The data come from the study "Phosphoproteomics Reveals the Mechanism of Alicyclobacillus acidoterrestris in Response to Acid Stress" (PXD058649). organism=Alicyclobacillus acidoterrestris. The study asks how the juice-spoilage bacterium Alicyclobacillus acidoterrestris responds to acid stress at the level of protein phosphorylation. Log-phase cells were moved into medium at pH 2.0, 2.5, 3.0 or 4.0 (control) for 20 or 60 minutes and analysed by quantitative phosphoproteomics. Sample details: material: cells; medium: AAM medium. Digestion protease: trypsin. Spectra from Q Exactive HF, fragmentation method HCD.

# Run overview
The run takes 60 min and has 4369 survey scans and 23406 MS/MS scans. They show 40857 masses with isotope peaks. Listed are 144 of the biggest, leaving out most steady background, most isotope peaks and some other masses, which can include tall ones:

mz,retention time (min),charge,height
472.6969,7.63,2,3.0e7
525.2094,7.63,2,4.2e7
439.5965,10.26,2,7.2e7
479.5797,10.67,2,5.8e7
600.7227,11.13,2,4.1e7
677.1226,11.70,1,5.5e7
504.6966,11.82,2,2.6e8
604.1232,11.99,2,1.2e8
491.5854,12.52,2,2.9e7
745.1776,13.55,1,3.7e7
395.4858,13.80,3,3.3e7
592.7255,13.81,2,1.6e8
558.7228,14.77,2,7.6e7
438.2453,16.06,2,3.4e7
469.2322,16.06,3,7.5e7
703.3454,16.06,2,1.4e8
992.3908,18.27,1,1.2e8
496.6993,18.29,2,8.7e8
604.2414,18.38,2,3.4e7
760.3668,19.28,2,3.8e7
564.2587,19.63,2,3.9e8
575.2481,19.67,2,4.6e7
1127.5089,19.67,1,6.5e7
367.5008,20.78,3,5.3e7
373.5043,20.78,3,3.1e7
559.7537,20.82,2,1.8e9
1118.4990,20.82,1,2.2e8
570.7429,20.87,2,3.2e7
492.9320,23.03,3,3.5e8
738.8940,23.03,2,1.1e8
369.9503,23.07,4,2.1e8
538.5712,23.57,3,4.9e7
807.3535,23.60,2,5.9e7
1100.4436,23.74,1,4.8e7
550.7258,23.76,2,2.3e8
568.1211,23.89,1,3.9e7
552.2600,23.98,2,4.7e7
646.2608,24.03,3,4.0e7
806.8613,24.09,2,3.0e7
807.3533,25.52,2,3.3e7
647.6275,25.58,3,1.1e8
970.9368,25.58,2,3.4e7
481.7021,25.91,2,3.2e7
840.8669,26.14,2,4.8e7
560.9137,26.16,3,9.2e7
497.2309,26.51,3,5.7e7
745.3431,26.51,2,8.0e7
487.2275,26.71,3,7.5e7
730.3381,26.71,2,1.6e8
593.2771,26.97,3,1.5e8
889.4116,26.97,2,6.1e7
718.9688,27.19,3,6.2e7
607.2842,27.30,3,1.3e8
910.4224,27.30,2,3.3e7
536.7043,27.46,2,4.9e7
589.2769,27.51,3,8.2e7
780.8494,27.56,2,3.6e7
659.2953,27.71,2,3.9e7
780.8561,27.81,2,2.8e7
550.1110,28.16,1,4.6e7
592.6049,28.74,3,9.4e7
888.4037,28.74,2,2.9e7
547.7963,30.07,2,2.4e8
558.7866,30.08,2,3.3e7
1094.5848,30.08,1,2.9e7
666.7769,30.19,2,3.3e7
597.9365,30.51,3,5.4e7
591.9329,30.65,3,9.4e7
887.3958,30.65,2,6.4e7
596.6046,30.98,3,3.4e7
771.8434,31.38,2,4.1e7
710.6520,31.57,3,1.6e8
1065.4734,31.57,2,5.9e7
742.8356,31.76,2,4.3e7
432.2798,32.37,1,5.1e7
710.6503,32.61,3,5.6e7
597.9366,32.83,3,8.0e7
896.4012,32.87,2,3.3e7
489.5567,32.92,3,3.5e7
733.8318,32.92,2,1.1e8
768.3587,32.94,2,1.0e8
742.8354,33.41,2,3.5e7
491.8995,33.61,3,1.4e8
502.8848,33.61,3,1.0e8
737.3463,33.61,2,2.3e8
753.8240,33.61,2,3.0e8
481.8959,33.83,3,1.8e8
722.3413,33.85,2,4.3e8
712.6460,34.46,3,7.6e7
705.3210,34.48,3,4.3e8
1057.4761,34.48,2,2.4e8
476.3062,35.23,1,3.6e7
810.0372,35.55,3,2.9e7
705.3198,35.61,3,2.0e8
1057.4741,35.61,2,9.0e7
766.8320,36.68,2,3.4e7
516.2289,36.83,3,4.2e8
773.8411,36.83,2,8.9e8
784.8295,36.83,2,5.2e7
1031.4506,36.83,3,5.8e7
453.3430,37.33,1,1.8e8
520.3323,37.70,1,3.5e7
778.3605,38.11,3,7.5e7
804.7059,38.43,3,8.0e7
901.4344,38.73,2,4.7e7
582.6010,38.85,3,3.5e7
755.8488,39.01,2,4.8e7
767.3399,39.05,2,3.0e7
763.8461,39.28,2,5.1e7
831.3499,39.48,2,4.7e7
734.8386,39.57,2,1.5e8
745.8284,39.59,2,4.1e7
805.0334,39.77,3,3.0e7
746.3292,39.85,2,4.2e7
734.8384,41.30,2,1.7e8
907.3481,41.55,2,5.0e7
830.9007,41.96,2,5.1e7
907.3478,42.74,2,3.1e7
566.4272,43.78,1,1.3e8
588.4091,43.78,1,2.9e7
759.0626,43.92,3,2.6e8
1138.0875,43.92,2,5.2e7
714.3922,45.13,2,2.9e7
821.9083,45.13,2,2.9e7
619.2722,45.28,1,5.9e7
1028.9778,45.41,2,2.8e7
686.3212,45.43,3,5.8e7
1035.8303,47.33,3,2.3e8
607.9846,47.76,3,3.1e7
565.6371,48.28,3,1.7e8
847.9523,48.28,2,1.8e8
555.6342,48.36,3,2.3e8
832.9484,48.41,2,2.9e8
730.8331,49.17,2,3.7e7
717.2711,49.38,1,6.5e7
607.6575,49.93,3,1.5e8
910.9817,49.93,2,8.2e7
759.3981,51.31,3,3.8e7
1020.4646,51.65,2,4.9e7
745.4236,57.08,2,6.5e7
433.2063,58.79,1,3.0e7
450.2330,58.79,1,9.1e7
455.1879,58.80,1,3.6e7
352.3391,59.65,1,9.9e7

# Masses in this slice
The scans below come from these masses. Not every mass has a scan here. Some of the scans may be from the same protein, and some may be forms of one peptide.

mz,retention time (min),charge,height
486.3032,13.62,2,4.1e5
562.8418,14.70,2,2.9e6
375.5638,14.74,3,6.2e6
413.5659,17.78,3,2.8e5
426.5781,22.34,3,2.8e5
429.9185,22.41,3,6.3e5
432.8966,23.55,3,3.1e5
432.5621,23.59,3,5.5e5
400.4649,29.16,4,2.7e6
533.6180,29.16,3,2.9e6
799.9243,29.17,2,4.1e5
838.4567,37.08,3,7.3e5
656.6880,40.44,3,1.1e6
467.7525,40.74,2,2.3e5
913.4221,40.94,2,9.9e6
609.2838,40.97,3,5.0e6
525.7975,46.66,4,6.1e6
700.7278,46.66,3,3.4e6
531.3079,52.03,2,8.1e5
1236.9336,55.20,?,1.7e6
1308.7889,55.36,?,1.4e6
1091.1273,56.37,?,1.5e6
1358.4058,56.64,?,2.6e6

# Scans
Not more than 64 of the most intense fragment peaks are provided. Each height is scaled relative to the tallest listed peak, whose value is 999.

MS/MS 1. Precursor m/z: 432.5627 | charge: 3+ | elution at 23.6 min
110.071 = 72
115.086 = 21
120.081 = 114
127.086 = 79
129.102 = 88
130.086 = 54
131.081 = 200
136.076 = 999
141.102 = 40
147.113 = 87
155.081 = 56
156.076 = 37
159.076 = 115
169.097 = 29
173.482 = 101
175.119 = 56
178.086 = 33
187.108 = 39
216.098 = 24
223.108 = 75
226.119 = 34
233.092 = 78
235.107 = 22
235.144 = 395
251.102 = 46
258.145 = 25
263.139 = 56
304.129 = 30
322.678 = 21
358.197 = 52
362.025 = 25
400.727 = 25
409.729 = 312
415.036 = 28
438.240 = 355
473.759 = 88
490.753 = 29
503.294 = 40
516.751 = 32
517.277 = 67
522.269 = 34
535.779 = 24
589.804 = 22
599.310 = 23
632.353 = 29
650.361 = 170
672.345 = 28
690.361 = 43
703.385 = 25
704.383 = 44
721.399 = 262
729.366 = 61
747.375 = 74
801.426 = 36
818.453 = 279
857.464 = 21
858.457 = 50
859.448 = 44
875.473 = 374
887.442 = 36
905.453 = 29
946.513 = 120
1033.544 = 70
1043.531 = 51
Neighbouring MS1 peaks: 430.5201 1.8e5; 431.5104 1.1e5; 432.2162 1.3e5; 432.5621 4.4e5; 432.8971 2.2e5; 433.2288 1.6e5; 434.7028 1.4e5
Peptide call: VYSAGPAFRAEK (prob. 0.99)
Peak identities: y1 = 147.113 | y4 = 503.294 | y5 = 650.361 | y6 = 721.399 | y7 = 818.453 | y7^2 = 409.729 | y8 = 875.473 | y8^2 = 438.240 | y9 = 946.513 | y9^2 = 473.759 | y10 = 1033.544 | y10^2 = 517.277 | b2 = 263.139 | y1-H2O = 129.102 | y1-NH3 = 130.086 | y2-H2O = 258.145 | y5-H2O = 632.353 | y6-H2O = 703.385 | y7-NH3 = 801.426 | y7-H2O^2 = 400.727 | y8-H2O = 857.464 | y11-H2O^2 = 589.804 | a2 = 235.144 | internal-GP-CO = 127.086 | internal-SA-CO = 131.081 | internal-PA-CO = 141.102 | internal-GP = 155.081 | internal-SA = 159.076 | internal-PA = 169.097 | internal-SAG = 216.098 | internal-YS-CO = 223.108 | internal-AGP = 226.119 | internal-YS-H2O = 233.092 | internal-YS = 251.102 | internal-PAFRAE = 672.345 | imm. F = 120.081 | imm. Y = 136.076

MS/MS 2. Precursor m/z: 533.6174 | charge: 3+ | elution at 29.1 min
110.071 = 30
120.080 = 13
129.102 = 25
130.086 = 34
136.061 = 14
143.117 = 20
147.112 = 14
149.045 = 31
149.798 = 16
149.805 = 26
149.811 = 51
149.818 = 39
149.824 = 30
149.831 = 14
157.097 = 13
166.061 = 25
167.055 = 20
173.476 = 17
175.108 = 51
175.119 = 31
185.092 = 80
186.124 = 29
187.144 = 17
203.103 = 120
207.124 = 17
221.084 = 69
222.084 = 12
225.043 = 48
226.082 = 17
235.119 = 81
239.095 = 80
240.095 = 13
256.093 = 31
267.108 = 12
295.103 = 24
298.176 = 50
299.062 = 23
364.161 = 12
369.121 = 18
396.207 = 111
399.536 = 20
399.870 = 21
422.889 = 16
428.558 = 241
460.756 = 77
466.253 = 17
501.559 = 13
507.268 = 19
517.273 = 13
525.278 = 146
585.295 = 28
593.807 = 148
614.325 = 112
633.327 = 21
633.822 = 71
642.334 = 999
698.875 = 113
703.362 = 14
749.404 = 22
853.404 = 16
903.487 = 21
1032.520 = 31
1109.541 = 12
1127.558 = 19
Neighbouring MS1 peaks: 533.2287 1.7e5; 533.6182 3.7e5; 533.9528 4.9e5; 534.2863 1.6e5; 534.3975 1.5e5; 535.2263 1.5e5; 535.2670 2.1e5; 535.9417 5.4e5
Peptide call: TTIPHESLGRFGAGR (prob. 0.99)
Peak identities: y1 = 175.119 | y5 = 507.268 | y9^2 = 460.756 | y10^2 = 525.278 | y11^2 = 593.807 | y12^2 = 642.334 | y12^3 = 428.558 | y13^2 = 698.875 | y13^3 = 466.253 | y14^2 = 749.404 | b2 = 203.103 | y7-NH3 = 703.362 | y9-NH3 = 903.487 | y10-NH3 = 1032.520 | y11-NH3^2 = 585.295 | y12-H2O^2 = 633.327 | y12-NH3^2 = 633.822 | b2-H2O = 185.092 | b3-H2O = 298.176 | a2 = 175.108 | internal-PH-CO = 207.124 | internal-PH = 235.119 | internal-HE = 267.108 | internal-PHE = 364.161 | imm. H = 110.071 | imm. F = 120.080

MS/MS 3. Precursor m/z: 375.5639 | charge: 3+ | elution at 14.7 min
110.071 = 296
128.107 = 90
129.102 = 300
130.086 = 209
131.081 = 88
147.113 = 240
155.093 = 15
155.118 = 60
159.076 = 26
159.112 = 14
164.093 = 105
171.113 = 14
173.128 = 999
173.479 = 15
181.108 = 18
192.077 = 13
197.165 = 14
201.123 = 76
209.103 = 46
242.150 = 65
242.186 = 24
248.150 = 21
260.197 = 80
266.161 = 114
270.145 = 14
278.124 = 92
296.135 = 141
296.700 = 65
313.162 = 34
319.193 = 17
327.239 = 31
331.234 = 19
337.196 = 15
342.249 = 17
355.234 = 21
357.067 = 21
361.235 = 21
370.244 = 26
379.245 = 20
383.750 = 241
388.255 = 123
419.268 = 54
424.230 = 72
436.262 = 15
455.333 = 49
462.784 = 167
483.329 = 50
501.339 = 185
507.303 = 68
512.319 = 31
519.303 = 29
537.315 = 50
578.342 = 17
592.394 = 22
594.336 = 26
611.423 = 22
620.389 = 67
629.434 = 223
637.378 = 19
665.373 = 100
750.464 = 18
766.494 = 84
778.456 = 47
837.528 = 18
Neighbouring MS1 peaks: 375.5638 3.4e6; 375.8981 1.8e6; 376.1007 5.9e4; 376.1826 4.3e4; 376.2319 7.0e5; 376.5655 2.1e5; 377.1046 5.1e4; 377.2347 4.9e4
Peptide call: TVSAHKIGALK (prob. 0.99)
Peak identities: y1 = 147.113 | y2 = 260.197 | y3 = 331.234 | y4 = 388.255 | y5 = 501.339 | y6 = 629.434 | y7 = 766.494 | y7^2 = 383.750 | y8 = 837.528 | y8^2 = 419.268 | y9^2 = 462.784 | y10^2 = 512.319 | b2 = 201.123 | y1-H2O = 129.102 | y1-NH3 = 130.086 | y2-H2O = 242.186 | y4-H2O = 370.244 | b3-H2O = 270.145 | a2 = 173.128 | internal-SA-CO = 131.081 | internal-SA = 159.076 | internal-IG = 171.113 | internal-AH-CO = 181.108 | internal-AH = 209.103 | internal-IGA = 242.150 | internal-HK = 266.161 | internal-SAH-H2O = 278.124 | internal-SAH = 296.135 | internal-AHK = 337.196 | internal-IGAL = 355.234 | internal-HKI = 379.245 | internal-SAHK = 424.230 | imm. H = 110.071

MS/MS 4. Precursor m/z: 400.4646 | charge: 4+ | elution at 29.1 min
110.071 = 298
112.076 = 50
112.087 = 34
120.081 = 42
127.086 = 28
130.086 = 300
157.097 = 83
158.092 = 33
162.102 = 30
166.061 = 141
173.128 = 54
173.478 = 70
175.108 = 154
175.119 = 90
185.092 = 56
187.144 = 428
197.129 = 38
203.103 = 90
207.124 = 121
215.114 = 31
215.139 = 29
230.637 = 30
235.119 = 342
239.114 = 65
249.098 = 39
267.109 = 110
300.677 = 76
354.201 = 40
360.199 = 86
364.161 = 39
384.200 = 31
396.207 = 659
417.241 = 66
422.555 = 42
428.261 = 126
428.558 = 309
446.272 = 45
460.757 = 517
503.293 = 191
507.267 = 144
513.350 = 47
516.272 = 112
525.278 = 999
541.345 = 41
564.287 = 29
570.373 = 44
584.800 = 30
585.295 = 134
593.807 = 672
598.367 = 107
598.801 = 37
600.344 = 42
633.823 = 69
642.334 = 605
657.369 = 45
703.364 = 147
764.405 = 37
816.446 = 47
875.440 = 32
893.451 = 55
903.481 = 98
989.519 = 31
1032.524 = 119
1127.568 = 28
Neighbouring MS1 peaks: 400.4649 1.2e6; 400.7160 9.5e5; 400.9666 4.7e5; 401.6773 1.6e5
The same neutral mass as scan 2, in a different charge state and at about the same time. The peaks in common include that scan's b2, y1, y5, y9^2, y10^2, y11^2, y12^2 and y12^3.
Peptide call: TTIPHESLGRFGAGR (prob. 0.99)
Peak identities: y1 = 175.119 | y4 = 360.199 | y5 = 507.267 | y8^2 = 417.241 | y9^2 = 460.757 | y10^2 = 525.278 | y11^2 = 593.807 | y11^3 = 396.207 | y12^2 = 642.334 | y12^3 = 428.558 | b2 = 203.103 | y1-NH3 = 158.092 | y2-NH3 = 215.114 | y7-NH3 = 703.364 | y8-NH3 = 816.446 | y9-NH3 = 903.481 | y10-NH3 = 1032.524 | y10-H2O^2 = 516.272 | y11-H2O^2 = 584.800 | y11-NH3^2 = 585.295 | y12-NH3^2 = 633.823 | b2-H2O = 185.092 | a2 = 175.108 | internal-TI-CO = 187.144 | internal-TI-H2O = 197.129 | internal-PH-CO = 207.124 | internal-TI = 215.139 | internal-PH = 235.119 | internal-HE-CO = 239.114 | internal-HE-H2O = 249.098 | internal-HE = 267.109 | internal-PHE = 364.161 | imm. H = 110.071 | imm. R-NH3 = 112.087 | imm. F = 120.081

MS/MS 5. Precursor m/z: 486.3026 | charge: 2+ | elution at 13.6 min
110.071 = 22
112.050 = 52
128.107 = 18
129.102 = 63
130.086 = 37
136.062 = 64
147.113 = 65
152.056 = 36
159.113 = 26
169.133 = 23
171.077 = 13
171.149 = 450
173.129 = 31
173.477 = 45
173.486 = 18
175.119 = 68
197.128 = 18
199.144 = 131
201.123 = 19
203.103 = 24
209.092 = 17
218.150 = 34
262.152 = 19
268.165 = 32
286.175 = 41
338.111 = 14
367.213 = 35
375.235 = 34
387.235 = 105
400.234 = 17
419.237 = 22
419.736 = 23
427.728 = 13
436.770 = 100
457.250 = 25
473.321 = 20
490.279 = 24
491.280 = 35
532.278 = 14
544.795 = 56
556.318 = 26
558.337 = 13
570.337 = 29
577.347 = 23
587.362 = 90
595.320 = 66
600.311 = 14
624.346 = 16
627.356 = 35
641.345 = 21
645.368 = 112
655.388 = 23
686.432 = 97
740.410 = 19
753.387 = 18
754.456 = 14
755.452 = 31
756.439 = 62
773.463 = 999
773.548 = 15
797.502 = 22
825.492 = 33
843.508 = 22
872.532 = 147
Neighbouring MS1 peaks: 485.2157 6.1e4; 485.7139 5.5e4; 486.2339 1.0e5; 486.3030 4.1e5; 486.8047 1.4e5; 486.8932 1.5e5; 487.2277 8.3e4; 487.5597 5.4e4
Peptide call: VVSVNRVAK (prob. 0.99)
Peak identities: y1 = 147.113 | y2 = 218.150 | y4 = 473.321 | y5 = 587.362 | y6 = 686.432 | y7 = 773.463 | y7^2 = 387.235 | y8 = 872.532 | y8^2 = 436.770 | b2 = 199.144 | b3 = 286.175 | b6 = 655.388 | b7 = 754.456 | b8 = 825.492 | y1-H2O = 129.102 | y1-NH3 = 130.086 | y2-NH3 = 201.123 | y5-NH3 = 570.337 | y7-H2O = 755.452 | y7-NH3 = 756.439 | b3-H2O = 268.165 | a2 = 171.149 | a8 = 797.502 | internal-SVNR = 457.250

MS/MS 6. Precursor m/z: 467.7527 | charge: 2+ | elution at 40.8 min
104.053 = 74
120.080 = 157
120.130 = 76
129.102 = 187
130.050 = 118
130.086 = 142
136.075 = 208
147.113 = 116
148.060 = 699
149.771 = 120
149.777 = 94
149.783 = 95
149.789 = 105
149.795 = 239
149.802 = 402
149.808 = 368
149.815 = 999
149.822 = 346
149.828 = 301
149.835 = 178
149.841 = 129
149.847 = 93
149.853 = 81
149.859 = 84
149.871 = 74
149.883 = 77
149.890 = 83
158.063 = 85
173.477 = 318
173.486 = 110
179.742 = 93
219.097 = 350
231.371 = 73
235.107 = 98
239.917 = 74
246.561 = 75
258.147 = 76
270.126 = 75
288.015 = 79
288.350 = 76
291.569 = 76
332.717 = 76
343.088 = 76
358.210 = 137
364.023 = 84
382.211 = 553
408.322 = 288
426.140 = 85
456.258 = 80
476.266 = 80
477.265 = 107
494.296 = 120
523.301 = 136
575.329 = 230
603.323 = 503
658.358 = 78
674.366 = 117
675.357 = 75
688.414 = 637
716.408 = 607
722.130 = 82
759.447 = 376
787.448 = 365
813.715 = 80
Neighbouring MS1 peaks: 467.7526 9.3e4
Peptide call: ERLGFLAE (prob. 0.85)
Peak identities: y1 = 148.060 | y2 = 219.097 | b4 = 456.258 | b5 = 603.323 | b6 = 716.408 | b7 = 787.448 | y1-H2O = 130.050 | b3-NH3 = 382.211 | a5 = 575.329 | a6 = 688.414 | a7 = 759.447 | imm. F = 120.080

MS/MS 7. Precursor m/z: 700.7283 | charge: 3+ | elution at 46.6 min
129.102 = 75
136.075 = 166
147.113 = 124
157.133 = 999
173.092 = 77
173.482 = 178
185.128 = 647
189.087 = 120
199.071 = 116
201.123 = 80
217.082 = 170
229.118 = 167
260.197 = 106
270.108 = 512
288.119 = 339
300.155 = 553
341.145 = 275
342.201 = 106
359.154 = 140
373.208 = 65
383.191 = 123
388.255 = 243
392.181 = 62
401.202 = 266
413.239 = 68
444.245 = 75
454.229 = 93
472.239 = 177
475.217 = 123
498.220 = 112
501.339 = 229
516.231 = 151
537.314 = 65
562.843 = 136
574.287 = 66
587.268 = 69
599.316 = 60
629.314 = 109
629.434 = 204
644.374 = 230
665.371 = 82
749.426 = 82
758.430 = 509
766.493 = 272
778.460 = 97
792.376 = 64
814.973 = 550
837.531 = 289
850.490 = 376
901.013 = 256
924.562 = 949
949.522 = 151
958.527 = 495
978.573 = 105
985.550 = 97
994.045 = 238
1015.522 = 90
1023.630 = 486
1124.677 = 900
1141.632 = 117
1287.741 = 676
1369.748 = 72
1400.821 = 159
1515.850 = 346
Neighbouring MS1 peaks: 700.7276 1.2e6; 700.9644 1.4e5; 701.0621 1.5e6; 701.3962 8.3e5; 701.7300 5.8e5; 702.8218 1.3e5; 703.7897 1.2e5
Relative to scan 3, the neutral mass is about 975.49 Da heavier. The peaks in common include that scan's y1, y2, y4, y5, y6, y7 and y8.
Peptide call: LADTAIDLYTVSAHKIGALK (prob. 0.99)
Peak identities: y1 = 147.113 | y2 = 260.197 | y4 = 388.255 | y5 = 501.339 | y6 = 629.434 | y7 = 766.493 | y8 = 837.531 | y9 = 924.562 | y10 = 1023.630 | y11 = 1124.677 | y11^2 = 562.843 | y12 = 1287.741 | y12^2 = 644.374 | y13 = 1400.821 | y14 = 1515.850 | y14^2 = 758.430 | y15^2 = 814.973 | y16^2 = 850.490 | y17^2 = 901.013 | y18^2 = 958.527 | y19^2 = 994.045 | b2 = 185.128 | b3 = 300.155 | b4 = 401.202 | b5 = 472.239 | y1-H2O = 129.102 | y14-H2O^2 = 749.426 | y18-H2O^2 = 949.522 | b4-H2O = 383.191 | b5-H2O = 454.229 | a2 = 157.133 | a4 = 373.208 | a5 = 444.245 | internal-TA = 173.092 | internal-DT-CO = 189.087 | internal-DT-H2O = 199.071 | internal-TV = 201.123 | internal-DT = 217.082 | internal-ID = 229.118 | internal-ADT-H2O = 270.108 | internal-ADT = 288.119 | internal-IDL = 342.201 | internal-ADTA = 359.154 | internal-DLY = 392.181 | internal-AIDL = 413.239 | imm. Y = 136.075

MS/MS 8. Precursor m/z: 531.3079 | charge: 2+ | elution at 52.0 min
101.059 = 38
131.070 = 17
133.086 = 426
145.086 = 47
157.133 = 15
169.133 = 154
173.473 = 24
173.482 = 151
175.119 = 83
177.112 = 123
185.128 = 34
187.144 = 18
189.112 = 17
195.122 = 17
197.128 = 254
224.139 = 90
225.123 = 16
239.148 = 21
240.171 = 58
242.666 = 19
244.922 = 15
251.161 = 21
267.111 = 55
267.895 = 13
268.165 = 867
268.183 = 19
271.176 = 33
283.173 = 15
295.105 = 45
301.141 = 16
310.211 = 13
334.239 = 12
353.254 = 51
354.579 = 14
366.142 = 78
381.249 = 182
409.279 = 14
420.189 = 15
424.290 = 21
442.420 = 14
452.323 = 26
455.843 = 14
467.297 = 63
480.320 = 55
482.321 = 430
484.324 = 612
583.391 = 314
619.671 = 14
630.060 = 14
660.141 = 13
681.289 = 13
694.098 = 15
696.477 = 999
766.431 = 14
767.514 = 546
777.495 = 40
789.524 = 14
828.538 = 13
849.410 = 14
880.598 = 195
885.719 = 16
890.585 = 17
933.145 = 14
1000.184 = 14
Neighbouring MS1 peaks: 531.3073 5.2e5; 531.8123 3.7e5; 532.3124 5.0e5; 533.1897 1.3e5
Peptide call: T[Phospho]LALVPVLR (prob. 0.99)
Peak identities: y1 = 175.119 | y4 = 484.324 | y4^2 = 242.666 | y5 = 583.391 | y6 = 696.477 | y7 = 767.514 | y8 = 880.598 | b2 = 295.105 | b3 = 366.142 | y2-NH3 = 271.176 | y4-NH3 = 467.297 | b2-H3PO4 = 197.128 | b3-H3PO4 = 268.165 | b4-H3PO4 = 381.249 | b5-H3PO4 = 480.320 | b8-H3PO4 = 789.524 | a2 = 267.111 | precursor-H3PO4^2 = 482.321 | internal-LA-CO = 157.133 | internal-LA = 185.128 | internal-LVP = 310.211 | internal-LVPV = 409.279

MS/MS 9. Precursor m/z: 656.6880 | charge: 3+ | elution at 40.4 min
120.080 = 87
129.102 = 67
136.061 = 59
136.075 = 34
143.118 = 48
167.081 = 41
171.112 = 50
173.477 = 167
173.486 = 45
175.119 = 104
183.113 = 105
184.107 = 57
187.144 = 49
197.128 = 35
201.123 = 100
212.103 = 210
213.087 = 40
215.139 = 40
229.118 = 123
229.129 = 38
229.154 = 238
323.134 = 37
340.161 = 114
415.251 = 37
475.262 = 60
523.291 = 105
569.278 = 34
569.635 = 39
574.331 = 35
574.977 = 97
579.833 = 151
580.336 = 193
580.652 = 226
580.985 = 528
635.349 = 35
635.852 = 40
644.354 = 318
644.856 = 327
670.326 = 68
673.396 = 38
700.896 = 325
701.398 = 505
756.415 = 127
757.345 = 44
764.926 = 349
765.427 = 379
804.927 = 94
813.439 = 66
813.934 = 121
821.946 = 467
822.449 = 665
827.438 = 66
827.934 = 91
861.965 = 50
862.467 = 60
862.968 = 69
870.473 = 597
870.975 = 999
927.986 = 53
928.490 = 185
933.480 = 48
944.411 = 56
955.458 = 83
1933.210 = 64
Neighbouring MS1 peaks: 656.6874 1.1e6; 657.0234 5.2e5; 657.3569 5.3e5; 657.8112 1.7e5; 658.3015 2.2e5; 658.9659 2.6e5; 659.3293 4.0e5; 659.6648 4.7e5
Peptide call: IDPNQLELSERVVSVNR (prob. 0.99)
Peak identities: y1 = 175.119 | y4 = 475.262 | y5 = 574.331 | y6 = 673.396 | y7^2 = 415.251 | y9^2 = 523.291 | y10^2 = 579.833 | y11^2 = 644.354 | y12^2 = 700.896 | y13^2 = 764.926 | y14^2 = 821.946 | y15^2 = 870.473 | y15^3 = 580.652 | y16^2 = 927.986 | b2 = 229.118 | y4-H2O^2 = 229.129 | y11-H2O^2 = 635.349 | y13-NH3^2 = 756.415 | y14-NH3^2 = 813.439 | y15-NH3^2 = 861.965 | a2 = 201.123 | internal-PNQ = 340.161 | y10^2 iso1 = 580.336 | y11-H2O^2 iso1 = 635.852 | y11^2 iso1 = 644.856 | y12^2 iso1 = 701.398 | y13^2 iso1 = 765.427 | y14-NH3^2 iso1 = 813.934 | y14^2 iso1 = 822.449 | y15-NH3^2 iso1 = 862.467 | y15-NH3^2 iso2 = 862.968 | y15^2 iso1 = 870.975

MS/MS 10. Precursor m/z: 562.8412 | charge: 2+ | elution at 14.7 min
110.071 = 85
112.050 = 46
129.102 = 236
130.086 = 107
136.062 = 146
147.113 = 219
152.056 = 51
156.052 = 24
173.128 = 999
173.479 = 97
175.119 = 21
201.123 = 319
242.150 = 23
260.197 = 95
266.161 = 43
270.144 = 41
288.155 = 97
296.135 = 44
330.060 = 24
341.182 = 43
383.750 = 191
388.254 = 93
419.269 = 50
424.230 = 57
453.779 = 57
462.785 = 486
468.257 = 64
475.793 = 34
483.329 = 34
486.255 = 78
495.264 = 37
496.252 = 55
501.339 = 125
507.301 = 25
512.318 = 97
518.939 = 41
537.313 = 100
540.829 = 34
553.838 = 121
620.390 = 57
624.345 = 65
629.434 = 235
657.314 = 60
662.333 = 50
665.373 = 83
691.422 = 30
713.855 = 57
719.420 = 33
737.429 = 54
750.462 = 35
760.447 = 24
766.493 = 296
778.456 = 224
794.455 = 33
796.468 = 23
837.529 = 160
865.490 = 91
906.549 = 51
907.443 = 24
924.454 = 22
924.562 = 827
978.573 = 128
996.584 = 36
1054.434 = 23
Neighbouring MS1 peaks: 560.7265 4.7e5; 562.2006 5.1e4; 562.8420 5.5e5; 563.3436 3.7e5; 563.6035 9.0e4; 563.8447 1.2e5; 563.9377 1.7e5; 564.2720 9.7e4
Same neutral mass as scan 3, in a different charge state and at about the same time. The peaks in common include scan 3's y5, y6, y7, y7^2, y8, y8^2, y9^2 and y10^2.
Peptide call: TVSAHKIGALK (prob. 0.99)
Peak identities: y1 = 147.113 | y2 = 260.197 | y4 = 388.254 | y5 = 501.339 | y6 = 629.434 | y7 = 766.493 | y7^2 = 383.750 | y8 = 837.529 | y8^2 = 419.269 | y9 = 924.562 | y9^2 = 462.785 | y10^2 = 512.318 | b2 = 201.123 | b3 = 288.155 | b5 = 496.252 | b6 = 624.345 | b7 = 737.429 | b8 = 794.455 | b9 = 865.490 | b10 = 978.573 | y1-H2O = 129.102 | y1-NH3 = 130.086 | y9-H2O = 906.549 | y9-H2O^2 = 453.779 | b3-H2O = 270.144 | b4-H2O = 341.182 | b7-H2O = 719.420 | a2 = 173.128 | a5 = 468.257 | precursor-H2O^2 = 553.838 | internal-IGA = 242.150 | internal-HK = 266.161 | internal-SAH = 296.135 | internal-SAHK = 424.230 | imm. H = 110.071

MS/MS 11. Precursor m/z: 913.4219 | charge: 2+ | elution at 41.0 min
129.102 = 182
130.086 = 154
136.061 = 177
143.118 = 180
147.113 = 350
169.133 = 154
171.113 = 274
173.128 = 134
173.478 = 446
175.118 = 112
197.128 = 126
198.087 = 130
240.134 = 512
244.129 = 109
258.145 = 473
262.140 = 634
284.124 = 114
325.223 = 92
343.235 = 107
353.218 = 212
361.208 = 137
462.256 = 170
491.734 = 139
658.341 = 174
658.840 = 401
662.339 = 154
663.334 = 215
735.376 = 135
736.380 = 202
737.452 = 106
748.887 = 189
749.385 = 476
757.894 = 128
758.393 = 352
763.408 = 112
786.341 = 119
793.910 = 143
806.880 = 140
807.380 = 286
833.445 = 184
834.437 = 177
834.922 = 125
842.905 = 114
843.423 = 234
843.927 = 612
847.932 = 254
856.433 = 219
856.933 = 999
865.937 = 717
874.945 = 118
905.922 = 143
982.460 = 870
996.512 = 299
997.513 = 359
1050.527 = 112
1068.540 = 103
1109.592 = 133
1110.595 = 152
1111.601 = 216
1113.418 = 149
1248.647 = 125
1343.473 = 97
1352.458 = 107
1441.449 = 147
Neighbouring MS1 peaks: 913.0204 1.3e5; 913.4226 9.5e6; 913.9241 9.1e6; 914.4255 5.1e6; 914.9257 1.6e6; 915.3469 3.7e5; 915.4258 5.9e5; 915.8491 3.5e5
Peptide call: GSAPTS[Phospho]HLYAVAETVDK (prob. 0.65); else GSAPT[Phospho]SHLYAVAETVDK (prob. 0.15); else GS[Phospho]APTSHLYAVAETVDK (prob. 0.05)
The doubt is over which residue is modified.
Peak identities under the best match: y1 = 147.113 | y2 = 262.140 | y3 = 361.208 | y4 = 462.256 | y6 = 662.339 | y1-H2O = 129.102 | y1-NH3 = 130.086 | y2-H2O = 244.129 | b3-H2O = 198.087

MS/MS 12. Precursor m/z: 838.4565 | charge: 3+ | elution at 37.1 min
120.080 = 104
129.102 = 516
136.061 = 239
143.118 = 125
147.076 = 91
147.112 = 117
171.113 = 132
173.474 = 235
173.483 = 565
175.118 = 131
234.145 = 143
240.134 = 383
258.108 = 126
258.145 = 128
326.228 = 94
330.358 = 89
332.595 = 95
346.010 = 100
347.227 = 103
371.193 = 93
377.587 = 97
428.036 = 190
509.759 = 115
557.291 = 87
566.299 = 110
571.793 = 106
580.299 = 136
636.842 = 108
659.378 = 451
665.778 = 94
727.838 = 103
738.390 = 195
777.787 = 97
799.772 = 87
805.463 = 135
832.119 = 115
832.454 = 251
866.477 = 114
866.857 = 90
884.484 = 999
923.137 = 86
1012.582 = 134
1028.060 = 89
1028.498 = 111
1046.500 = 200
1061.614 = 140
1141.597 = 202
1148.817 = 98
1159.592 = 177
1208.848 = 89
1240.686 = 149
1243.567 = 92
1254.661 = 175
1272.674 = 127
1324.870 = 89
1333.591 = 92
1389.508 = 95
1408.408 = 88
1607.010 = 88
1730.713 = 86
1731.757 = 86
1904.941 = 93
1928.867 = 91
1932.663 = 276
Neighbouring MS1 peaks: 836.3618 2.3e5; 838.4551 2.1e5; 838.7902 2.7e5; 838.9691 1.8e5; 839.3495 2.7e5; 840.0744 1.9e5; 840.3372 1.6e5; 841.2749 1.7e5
Peptide call: EQIAGRT[Phospho]PLIIVEKPQPSQISK with an M+1 precursor (prob. 0.99)
Peak identities: y1 = 147.112 | y2 = 234.145 | y3 = 347.227 | y6 = 659.378 | y8 = 884.484 | y9 = 1012.582 | y11 = 1240.686 | b2 = 258.108 | b3 = 371.193 | b9 = 1046.500 | b10 = 1159.592 | b10^2 = 580.299 | b11 = 1272.674 | b11^2 = 636.842 | y1-H2O = 129.102 | y8-H2O = 866.477 | b7-H3PO4 = 738.390 | b9-H2O = 1028.498 | b10-H3PO4 = 1061.614 | b10-H2O = 1141.597 | b10-NH3^2 = 571.793 | b11-H2O = 1254.661 | precursor-H3PO4^3 = 805.463 | precursor-H2O^3 = 832.119 | precursor-NH3^3 = 832.454 | internal-EK-H2O = 240.134 | internal-EK = 258.145

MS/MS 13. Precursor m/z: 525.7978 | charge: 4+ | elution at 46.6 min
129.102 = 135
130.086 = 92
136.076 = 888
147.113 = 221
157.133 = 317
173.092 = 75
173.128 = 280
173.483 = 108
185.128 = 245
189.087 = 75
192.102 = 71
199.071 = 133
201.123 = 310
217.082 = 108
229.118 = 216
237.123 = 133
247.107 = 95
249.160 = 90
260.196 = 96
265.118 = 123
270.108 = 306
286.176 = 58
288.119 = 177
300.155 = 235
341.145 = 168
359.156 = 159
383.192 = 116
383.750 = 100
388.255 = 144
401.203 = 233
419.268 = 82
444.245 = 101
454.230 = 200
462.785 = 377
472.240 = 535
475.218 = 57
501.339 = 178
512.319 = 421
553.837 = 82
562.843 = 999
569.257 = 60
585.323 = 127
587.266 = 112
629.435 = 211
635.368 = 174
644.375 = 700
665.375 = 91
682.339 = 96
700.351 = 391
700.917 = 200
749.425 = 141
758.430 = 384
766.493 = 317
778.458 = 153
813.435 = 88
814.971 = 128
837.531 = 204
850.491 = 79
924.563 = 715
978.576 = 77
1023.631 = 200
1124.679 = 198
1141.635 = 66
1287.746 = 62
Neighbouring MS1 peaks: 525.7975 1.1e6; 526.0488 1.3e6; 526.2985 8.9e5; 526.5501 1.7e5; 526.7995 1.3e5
Same neutral mass as scan 7, in a different charge state and at about the same time. The peaks in common include that scan's y10, y11, y11^2, y12, y12^2, y14^2, y15^2 and y16^2.
Peptide call: LADTAIDLYTVSAHKIGALK (prob. 0.99)
Peak identities: y1 = 147.113 | y2 = 260.196 | y4 = 388.255 | y5 = 501.339 | y6 = 629.435 | y7 = 766.493 | y7^2 = 383.750 | y8 = 837.531 | y8^2 = 419.268 | y9 = 924.563 | y9^2 = 462.785 | y10 = 1023.631 | y10^2 = 512.319 | y11 = 1124.679 | y11^2 = 562.843 | y12 = 1287.746 | y12^2 = 644.375 | y13^2 = 700.917 | y14^2 = 758.430 | y15^2 = 814.971 | y16^2 = 850.491 | b2 = 185.128 | b3 = 300.155 | b4 = 401.203 | b5 = 472.240 | b6 = 585.323 | b7 = 700.351 | b8 = 813.435 | y1-H2O = 129.102 | y1-NH3 = 130.086 | y11-H2O^2 = 553.837 | y12-H2O^2 = 635.368 | y14-H2O^2 = 749.425 | b4-H2O = 383.192 | b5-H2O = 454.230 | b7-H2O = 682.339 | a2 = 157.133 | a5 = 444.245 | internal-TA = 173.092 | internal-TV-CO = 173.128 | internal-DT-CO = 189.087 | internal-DT-H2O = 199.071 | internal-TV = 201.123 | internal-DT = 217.082 | internal-ID = 229.118 | internal-YT-CO = 237.123 | internal-YT-H2O = 247.107 | internal-YT = 265.118 | internal-ADT-H2O = 270.108 | internal-TAI = 286.176 | internal-ADT = 288.119 | internal-ADTA = 359.156 | imm. Y = 136.076

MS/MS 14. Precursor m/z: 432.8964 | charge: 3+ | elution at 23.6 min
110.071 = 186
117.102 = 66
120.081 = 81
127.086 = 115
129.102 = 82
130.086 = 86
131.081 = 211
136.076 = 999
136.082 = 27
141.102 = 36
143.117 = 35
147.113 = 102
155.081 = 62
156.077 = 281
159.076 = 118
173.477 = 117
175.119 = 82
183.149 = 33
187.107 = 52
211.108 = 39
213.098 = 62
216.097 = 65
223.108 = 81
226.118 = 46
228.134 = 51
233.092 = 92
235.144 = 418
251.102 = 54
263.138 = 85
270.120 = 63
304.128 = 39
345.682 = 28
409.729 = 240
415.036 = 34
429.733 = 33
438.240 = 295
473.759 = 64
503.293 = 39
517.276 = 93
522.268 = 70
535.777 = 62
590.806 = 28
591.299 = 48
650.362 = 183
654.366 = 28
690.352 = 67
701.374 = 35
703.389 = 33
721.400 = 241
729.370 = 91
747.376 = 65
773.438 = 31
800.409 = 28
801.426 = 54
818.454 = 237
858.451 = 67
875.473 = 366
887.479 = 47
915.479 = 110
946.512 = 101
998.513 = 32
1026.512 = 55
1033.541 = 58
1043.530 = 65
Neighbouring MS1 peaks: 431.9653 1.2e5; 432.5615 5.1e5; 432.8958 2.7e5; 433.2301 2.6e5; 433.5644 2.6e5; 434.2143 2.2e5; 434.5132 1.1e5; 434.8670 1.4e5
Peptide call: VYSAGPAFRAEK with an M+1 precursor (prob. 0.99)
Peak identities: y1 = 147.113 | y4 = 503.293 | y5 = 650.362 | y6 = 721.400 | y7 = 818.454 | y7^2 = 409.729 | y8 = 875.473 | y8^2 = 438.240 | y9 = 946.512 | y9^2 = 473.759 | y10 = 1033.541 | y10^2 = 517.276 | b2 = 263.138 | y1-H2O = 129.102 | y1-NH3 = 130.086 | y6-H2O = 703.389 | y7-NH3 = 801.426 | y8-NH3 = 858.451 | a2 = 235.144 | internal-GP-CO = 127.086 | internal-SA-CO = 131.081 | internal-GP = 155.081 | internal-SA = 159.076 | internal-SAG = 216.097 | internal-YS-CO = 223.108 | internal-AGP = 226.118 | internal-YS-H2O = 233.092 | internal-YS = 251.102 | imm. F = 120.081 | imm. Y = 136.076

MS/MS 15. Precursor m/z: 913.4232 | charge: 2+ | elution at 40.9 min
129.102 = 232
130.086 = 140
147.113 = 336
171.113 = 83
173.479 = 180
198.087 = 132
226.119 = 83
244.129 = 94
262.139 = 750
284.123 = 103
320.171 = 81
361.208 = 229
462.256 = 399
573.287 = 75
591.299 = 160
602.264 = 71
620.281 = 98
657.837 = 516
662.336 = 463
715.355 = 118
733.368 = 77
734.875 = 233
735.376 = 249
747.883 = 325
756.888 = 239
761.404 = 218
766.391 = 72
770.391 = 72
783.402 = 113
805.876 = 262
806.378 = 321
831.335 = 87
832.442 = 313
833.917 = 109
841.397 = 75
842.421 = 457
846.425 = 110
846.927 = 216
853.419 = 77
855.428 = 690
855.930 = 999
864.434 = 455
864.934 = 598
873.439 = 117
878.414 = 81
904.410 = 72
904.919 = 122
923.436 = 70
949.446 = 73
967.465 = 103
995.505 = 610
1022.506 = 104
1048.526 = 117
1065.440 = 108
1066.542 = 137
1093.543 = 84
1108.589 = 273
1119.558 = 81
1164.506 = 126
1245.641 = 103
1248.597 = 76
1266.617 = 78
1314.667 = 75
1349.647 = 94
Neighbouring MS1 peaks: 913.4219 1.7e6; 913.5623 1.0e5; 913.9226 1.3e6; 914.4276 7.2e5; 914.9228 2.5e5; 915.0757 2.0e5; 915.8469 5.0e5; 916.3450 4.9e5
Peptide call: GSAPTS[Phospho]HLYAVAETVDK (prob. 0.95)
Peak identities: y1 = 147.113 | y2 = 262.139 | y3 = 361.208 | y4 = 462.256 | y5 = 591.299 | y6 = 662.336 | y7 = 761.404 | y8 = 832.442 | y9 = 995.505 | y10 = 1108.589 | y11 = 1245.641 | y14^2 = 805.876 | y15^2 = 841.397 | b8 = 831.335 | b10 = 1065.440 | b11 = 1164.506 | y1-H2O = 129.102 | y1-NH3 = 130.086 | y2-H2O = 244.129 | y5-H2O = 573.287 | y12-H3PO4 = 1314.667 | y12-H3PO4^2 = 657.837 | y14-H3PO4^2 = 756.888 | b3-H2O = 198.087 | b7-H3PO4 = 620.281 | b8-H3PO4 = 733.368 | b10-H3PO4 = 967.465 | b13-H3PO4 = 1266.617 | precursor-H3PO4^2 = 864.434 | precursor-H2O^2 = 904.410 | internal-AV = 171.113 | y14^2 iso1 = 806.378 | precursor-H3PO4^2 iso1 = 864.934 | precursor-H2O^2 iso1 = 904.919

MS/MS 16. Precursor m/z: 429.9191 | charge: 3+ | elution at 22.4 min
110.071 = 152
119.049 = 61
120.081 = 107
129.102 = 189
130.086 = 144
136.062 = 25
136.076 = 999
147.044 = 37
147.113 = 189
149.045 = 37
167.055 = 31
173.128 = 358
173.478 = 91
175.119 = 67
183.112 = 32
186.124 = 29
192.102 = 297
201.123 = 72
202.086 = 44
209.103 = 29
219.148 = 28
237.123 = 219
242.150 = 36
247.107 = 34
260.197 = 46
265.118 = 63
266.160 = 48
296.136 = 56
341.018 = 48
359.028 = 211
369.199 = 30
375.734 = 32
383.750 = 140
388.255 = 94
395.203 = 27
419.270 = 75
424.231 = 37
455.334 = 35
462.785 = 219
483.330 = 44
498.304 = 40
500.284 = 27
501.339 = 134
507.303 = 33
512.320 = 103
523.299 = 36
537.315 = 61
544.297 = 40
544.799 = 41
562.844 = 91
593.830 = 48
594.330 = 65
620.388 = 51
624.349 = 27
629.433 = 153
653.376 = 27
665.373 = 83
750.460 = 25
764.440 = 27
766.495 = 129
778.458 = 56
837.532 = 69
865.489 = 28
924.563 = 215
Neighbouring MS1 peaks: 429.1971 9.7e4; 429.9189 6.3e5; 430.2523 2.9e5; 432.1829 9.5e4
Relative to scan 3, the neutral mass is about 163.07 Da heavier. Recurring here: scan 3's y5, y6, y7, y7^2, y8, y8^2, y9^2 and y10^2.
Peptide call: YTVSAHKIGALK (prob. 0.99)
Peak identities: y1 = 147.113 | y2 = 260.197 | y4 = 388.255 | y5 = 501.339 | y6 = 629.433 | y7 = 766.495 | y7^2 = 383.750 | y8 = 837.532 | y8^2 = 419.270 | y9 = 924.563 | y9^2 = 462.785 | y10^2 = 512.320 | y11^2 = 562.844 | b2 = 265.118 | y1-H2O = 129.102 | y1-NH3 = 130.086 | b2-H2O = 247.107 | a2 = 237.123 | internal-TV-CO = 173.128 | internal-TV-H2O = 183.112 | internal-TV = 201.123 | internal-AH = 209.103 | internal-IGA = 242.150 | internal-HK = 266.160 | internal-SAH = 296.136 | internal-VSAH = 395.203 | internal-SAHK = 424.231 | imm. H = 110.071 | imm. Y = 136.076

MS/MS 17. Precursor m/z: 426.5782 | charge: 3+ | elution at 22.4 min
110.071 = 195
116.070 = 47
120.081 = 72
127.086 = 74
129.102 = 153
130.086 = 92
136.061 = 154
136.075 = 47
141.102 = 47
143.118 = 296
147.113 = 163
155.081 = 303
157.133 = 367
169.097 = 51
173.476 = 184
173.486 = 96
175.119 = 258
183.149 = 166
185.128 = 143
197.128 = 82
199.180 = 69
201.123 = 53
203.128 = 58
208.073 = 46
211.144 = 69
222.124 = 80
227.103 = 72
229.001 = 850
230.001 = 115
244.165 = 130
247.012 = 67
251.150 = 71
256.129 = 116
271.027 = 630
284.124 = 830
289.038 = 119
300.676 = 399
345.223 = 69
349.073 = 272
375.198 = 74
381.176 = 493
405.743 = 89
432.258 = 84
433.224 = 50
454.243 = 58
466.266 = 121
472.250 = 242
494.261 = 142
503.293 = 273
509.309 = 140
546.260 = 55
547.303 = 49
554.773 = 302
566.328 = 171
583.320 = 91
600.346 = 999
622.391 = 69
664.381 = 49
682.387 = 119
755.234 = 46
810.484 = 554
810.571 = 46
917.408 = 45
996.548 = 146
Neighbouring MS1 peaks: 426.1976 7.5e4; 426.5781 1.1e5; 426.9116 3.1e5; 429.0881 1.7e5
Peptide call: LAPGEPLPAERK (prob. 0.99)
Peak identities: y1 = 147.113 | y3 = 432.258 | y4 = 503.293 | y5 = 600.346 | y5^2 = 300.676 | y7 = 810.484 | y7^2 = 405.743 | y9 = 996.548 | y10^2 = 547.303 | b2 = 185.128 | y1-H2O = 129.102 | y1-NH3 = 130.086 | y5-NH3 = 583.320 | a2 = 157.133 | internal-PGE = 284.124 | internal-PGEP = 381.176 | internal-PAER = 454.243 | internal-PGEPL = 494.261 | internal-PLPAER = 664.381

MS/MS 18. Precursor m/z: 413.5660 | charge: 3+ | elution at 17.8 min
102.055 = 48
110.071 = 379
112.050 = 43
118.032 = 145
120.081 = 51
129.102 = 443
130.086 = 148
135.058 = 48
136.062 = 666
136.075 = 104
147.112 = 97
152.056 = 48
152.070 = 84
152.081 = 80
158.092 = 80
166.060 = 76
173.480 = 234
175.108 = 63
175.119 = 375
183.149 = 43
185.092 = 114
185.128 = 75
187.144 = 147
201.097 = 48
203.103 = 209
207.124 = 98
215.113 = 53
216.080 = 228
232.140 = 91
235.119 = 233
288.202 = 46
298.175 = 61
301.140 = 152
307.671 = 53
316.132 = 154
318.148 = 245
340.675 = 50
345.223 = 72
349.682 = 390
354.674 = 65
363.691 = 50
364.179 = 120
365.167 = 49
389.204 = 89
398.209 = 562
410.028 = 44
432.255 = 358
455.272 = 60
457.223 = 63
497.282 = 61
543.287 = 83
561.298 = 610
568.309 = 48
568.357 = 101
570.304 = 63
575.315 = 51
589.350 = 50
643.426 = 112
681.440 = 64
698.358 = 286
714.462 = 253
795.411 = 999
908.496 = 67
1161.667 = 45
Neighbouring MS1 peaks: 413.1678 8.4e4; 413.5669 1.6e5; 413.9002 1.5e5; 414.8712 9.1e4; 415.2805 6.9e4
Peptide call: KTTIPHESLGR (prob. 0.99)
Peak identities: y1 = 175.119 | y2 = 232.140 | y3 = 345.223 | y4 = 432.255 | y5 = 561.298 | y6 = 698.358 | y6^2 = 349.682 | y7 = 795.411 | y7^2 = 398.209 | y8 = 908.496 | y1-NH3 = 158.092 | y2-NH3 = 215.113 | y5-H2O = 543.287 | y6-H2O^2 = 340.675 | y7-H2O^2 = 389.204 | internal-TT-CO = 175.108 | internal-TT-H2O = 185.092 | internal-TT = 203.103 | internal-PH-CO = 207.124 | internal-PH = 235.119 | imm. E = 102.055 | imm. H = 110.071

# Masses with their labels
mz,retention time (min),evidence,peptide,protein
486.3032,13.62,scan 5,VVSVNRVAK,rpsE
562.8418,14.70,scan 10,TVSAHKIGALK,cysteine desulfurase (T0BT78)
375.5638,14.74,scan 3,TVSAHKIGALK,cysteine desulfurase (T0BT78)
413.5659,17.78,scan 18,KTTIPHESLGR,rpsE
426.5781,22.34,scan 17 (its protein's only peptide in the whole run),LAPGEPLPAERK,PLP-dependent aminotransferase family protein (T0CJ11) (rests on one peptide)
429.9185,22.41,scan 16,YTVSAHKIGALK,cysteine desulfurase (T0BT78)
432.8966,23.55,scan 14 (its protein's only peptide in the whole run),VYSAGPAFRAEK with an M+1 precursor,asnS (rests on one peptide)
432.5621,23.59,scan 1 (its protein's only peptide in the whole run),VYSAGPAFRAEK,asnS (rests on one peptide)
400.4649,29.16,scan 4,TTIPHESLGRFGAGR,rpsE
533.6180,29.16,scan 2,TTIPHESLGRFGAGR,rpsE
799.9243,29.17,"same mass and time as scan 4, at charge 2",TTIPHESLGRFGAGR,rpsE
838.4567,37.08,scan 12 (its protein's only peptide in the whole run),EQIAGRT[Phospho]PLIIVEKPQPSQISK with an M+1 precursor,PilZ domain-containing protein (T0D9K6) (rests on one peptide)
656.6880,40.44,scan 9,IDPNQLELSERVVSVNR,rpsE
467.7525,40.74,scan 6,ERLGFLAE,trpS
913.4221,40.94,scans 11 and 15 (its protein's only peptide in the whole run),GSAPTS[Phospho]HLYAVAETVDK,Cell division protein ZapA (T0BNL8) (rests on one peptide)
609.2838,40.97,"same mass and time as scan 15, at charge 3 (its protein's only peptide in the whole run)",GSAPTS[Phospho]HLYAVAETVDK,Cell division protein ZapA (T0BNL8) (rests on one peptide)
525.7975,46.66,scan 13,LADTAIDLYTVSAHKIGALK,cysteine desulfurase (T0BT78)
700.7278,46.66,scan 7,LADTAIDLYTVSAHKIGALK,cysteine desulfurase (T0BT78)
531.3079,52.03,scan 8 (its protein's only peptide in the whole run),T[Phospho]LALVPVLR,upp (rests on one peptide)
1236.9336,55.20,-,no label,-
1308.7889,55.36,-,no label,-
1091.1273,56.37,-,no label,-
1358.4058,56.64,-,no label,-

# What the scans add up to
- Scans 2, 4, 5, 9 and 18: 4 peptides of Small ribosomal subunit protein uS5 (rpsE, T0D831). These scans cover residues 3-22 and 77-92 of its 165 residues.
- Scans 3, 7, 10, 13 and 16: 3 peptides of cysteine desulfurase (K1I37_09000, T0BT78). These scans cover residues 190-209 of its 384 residues.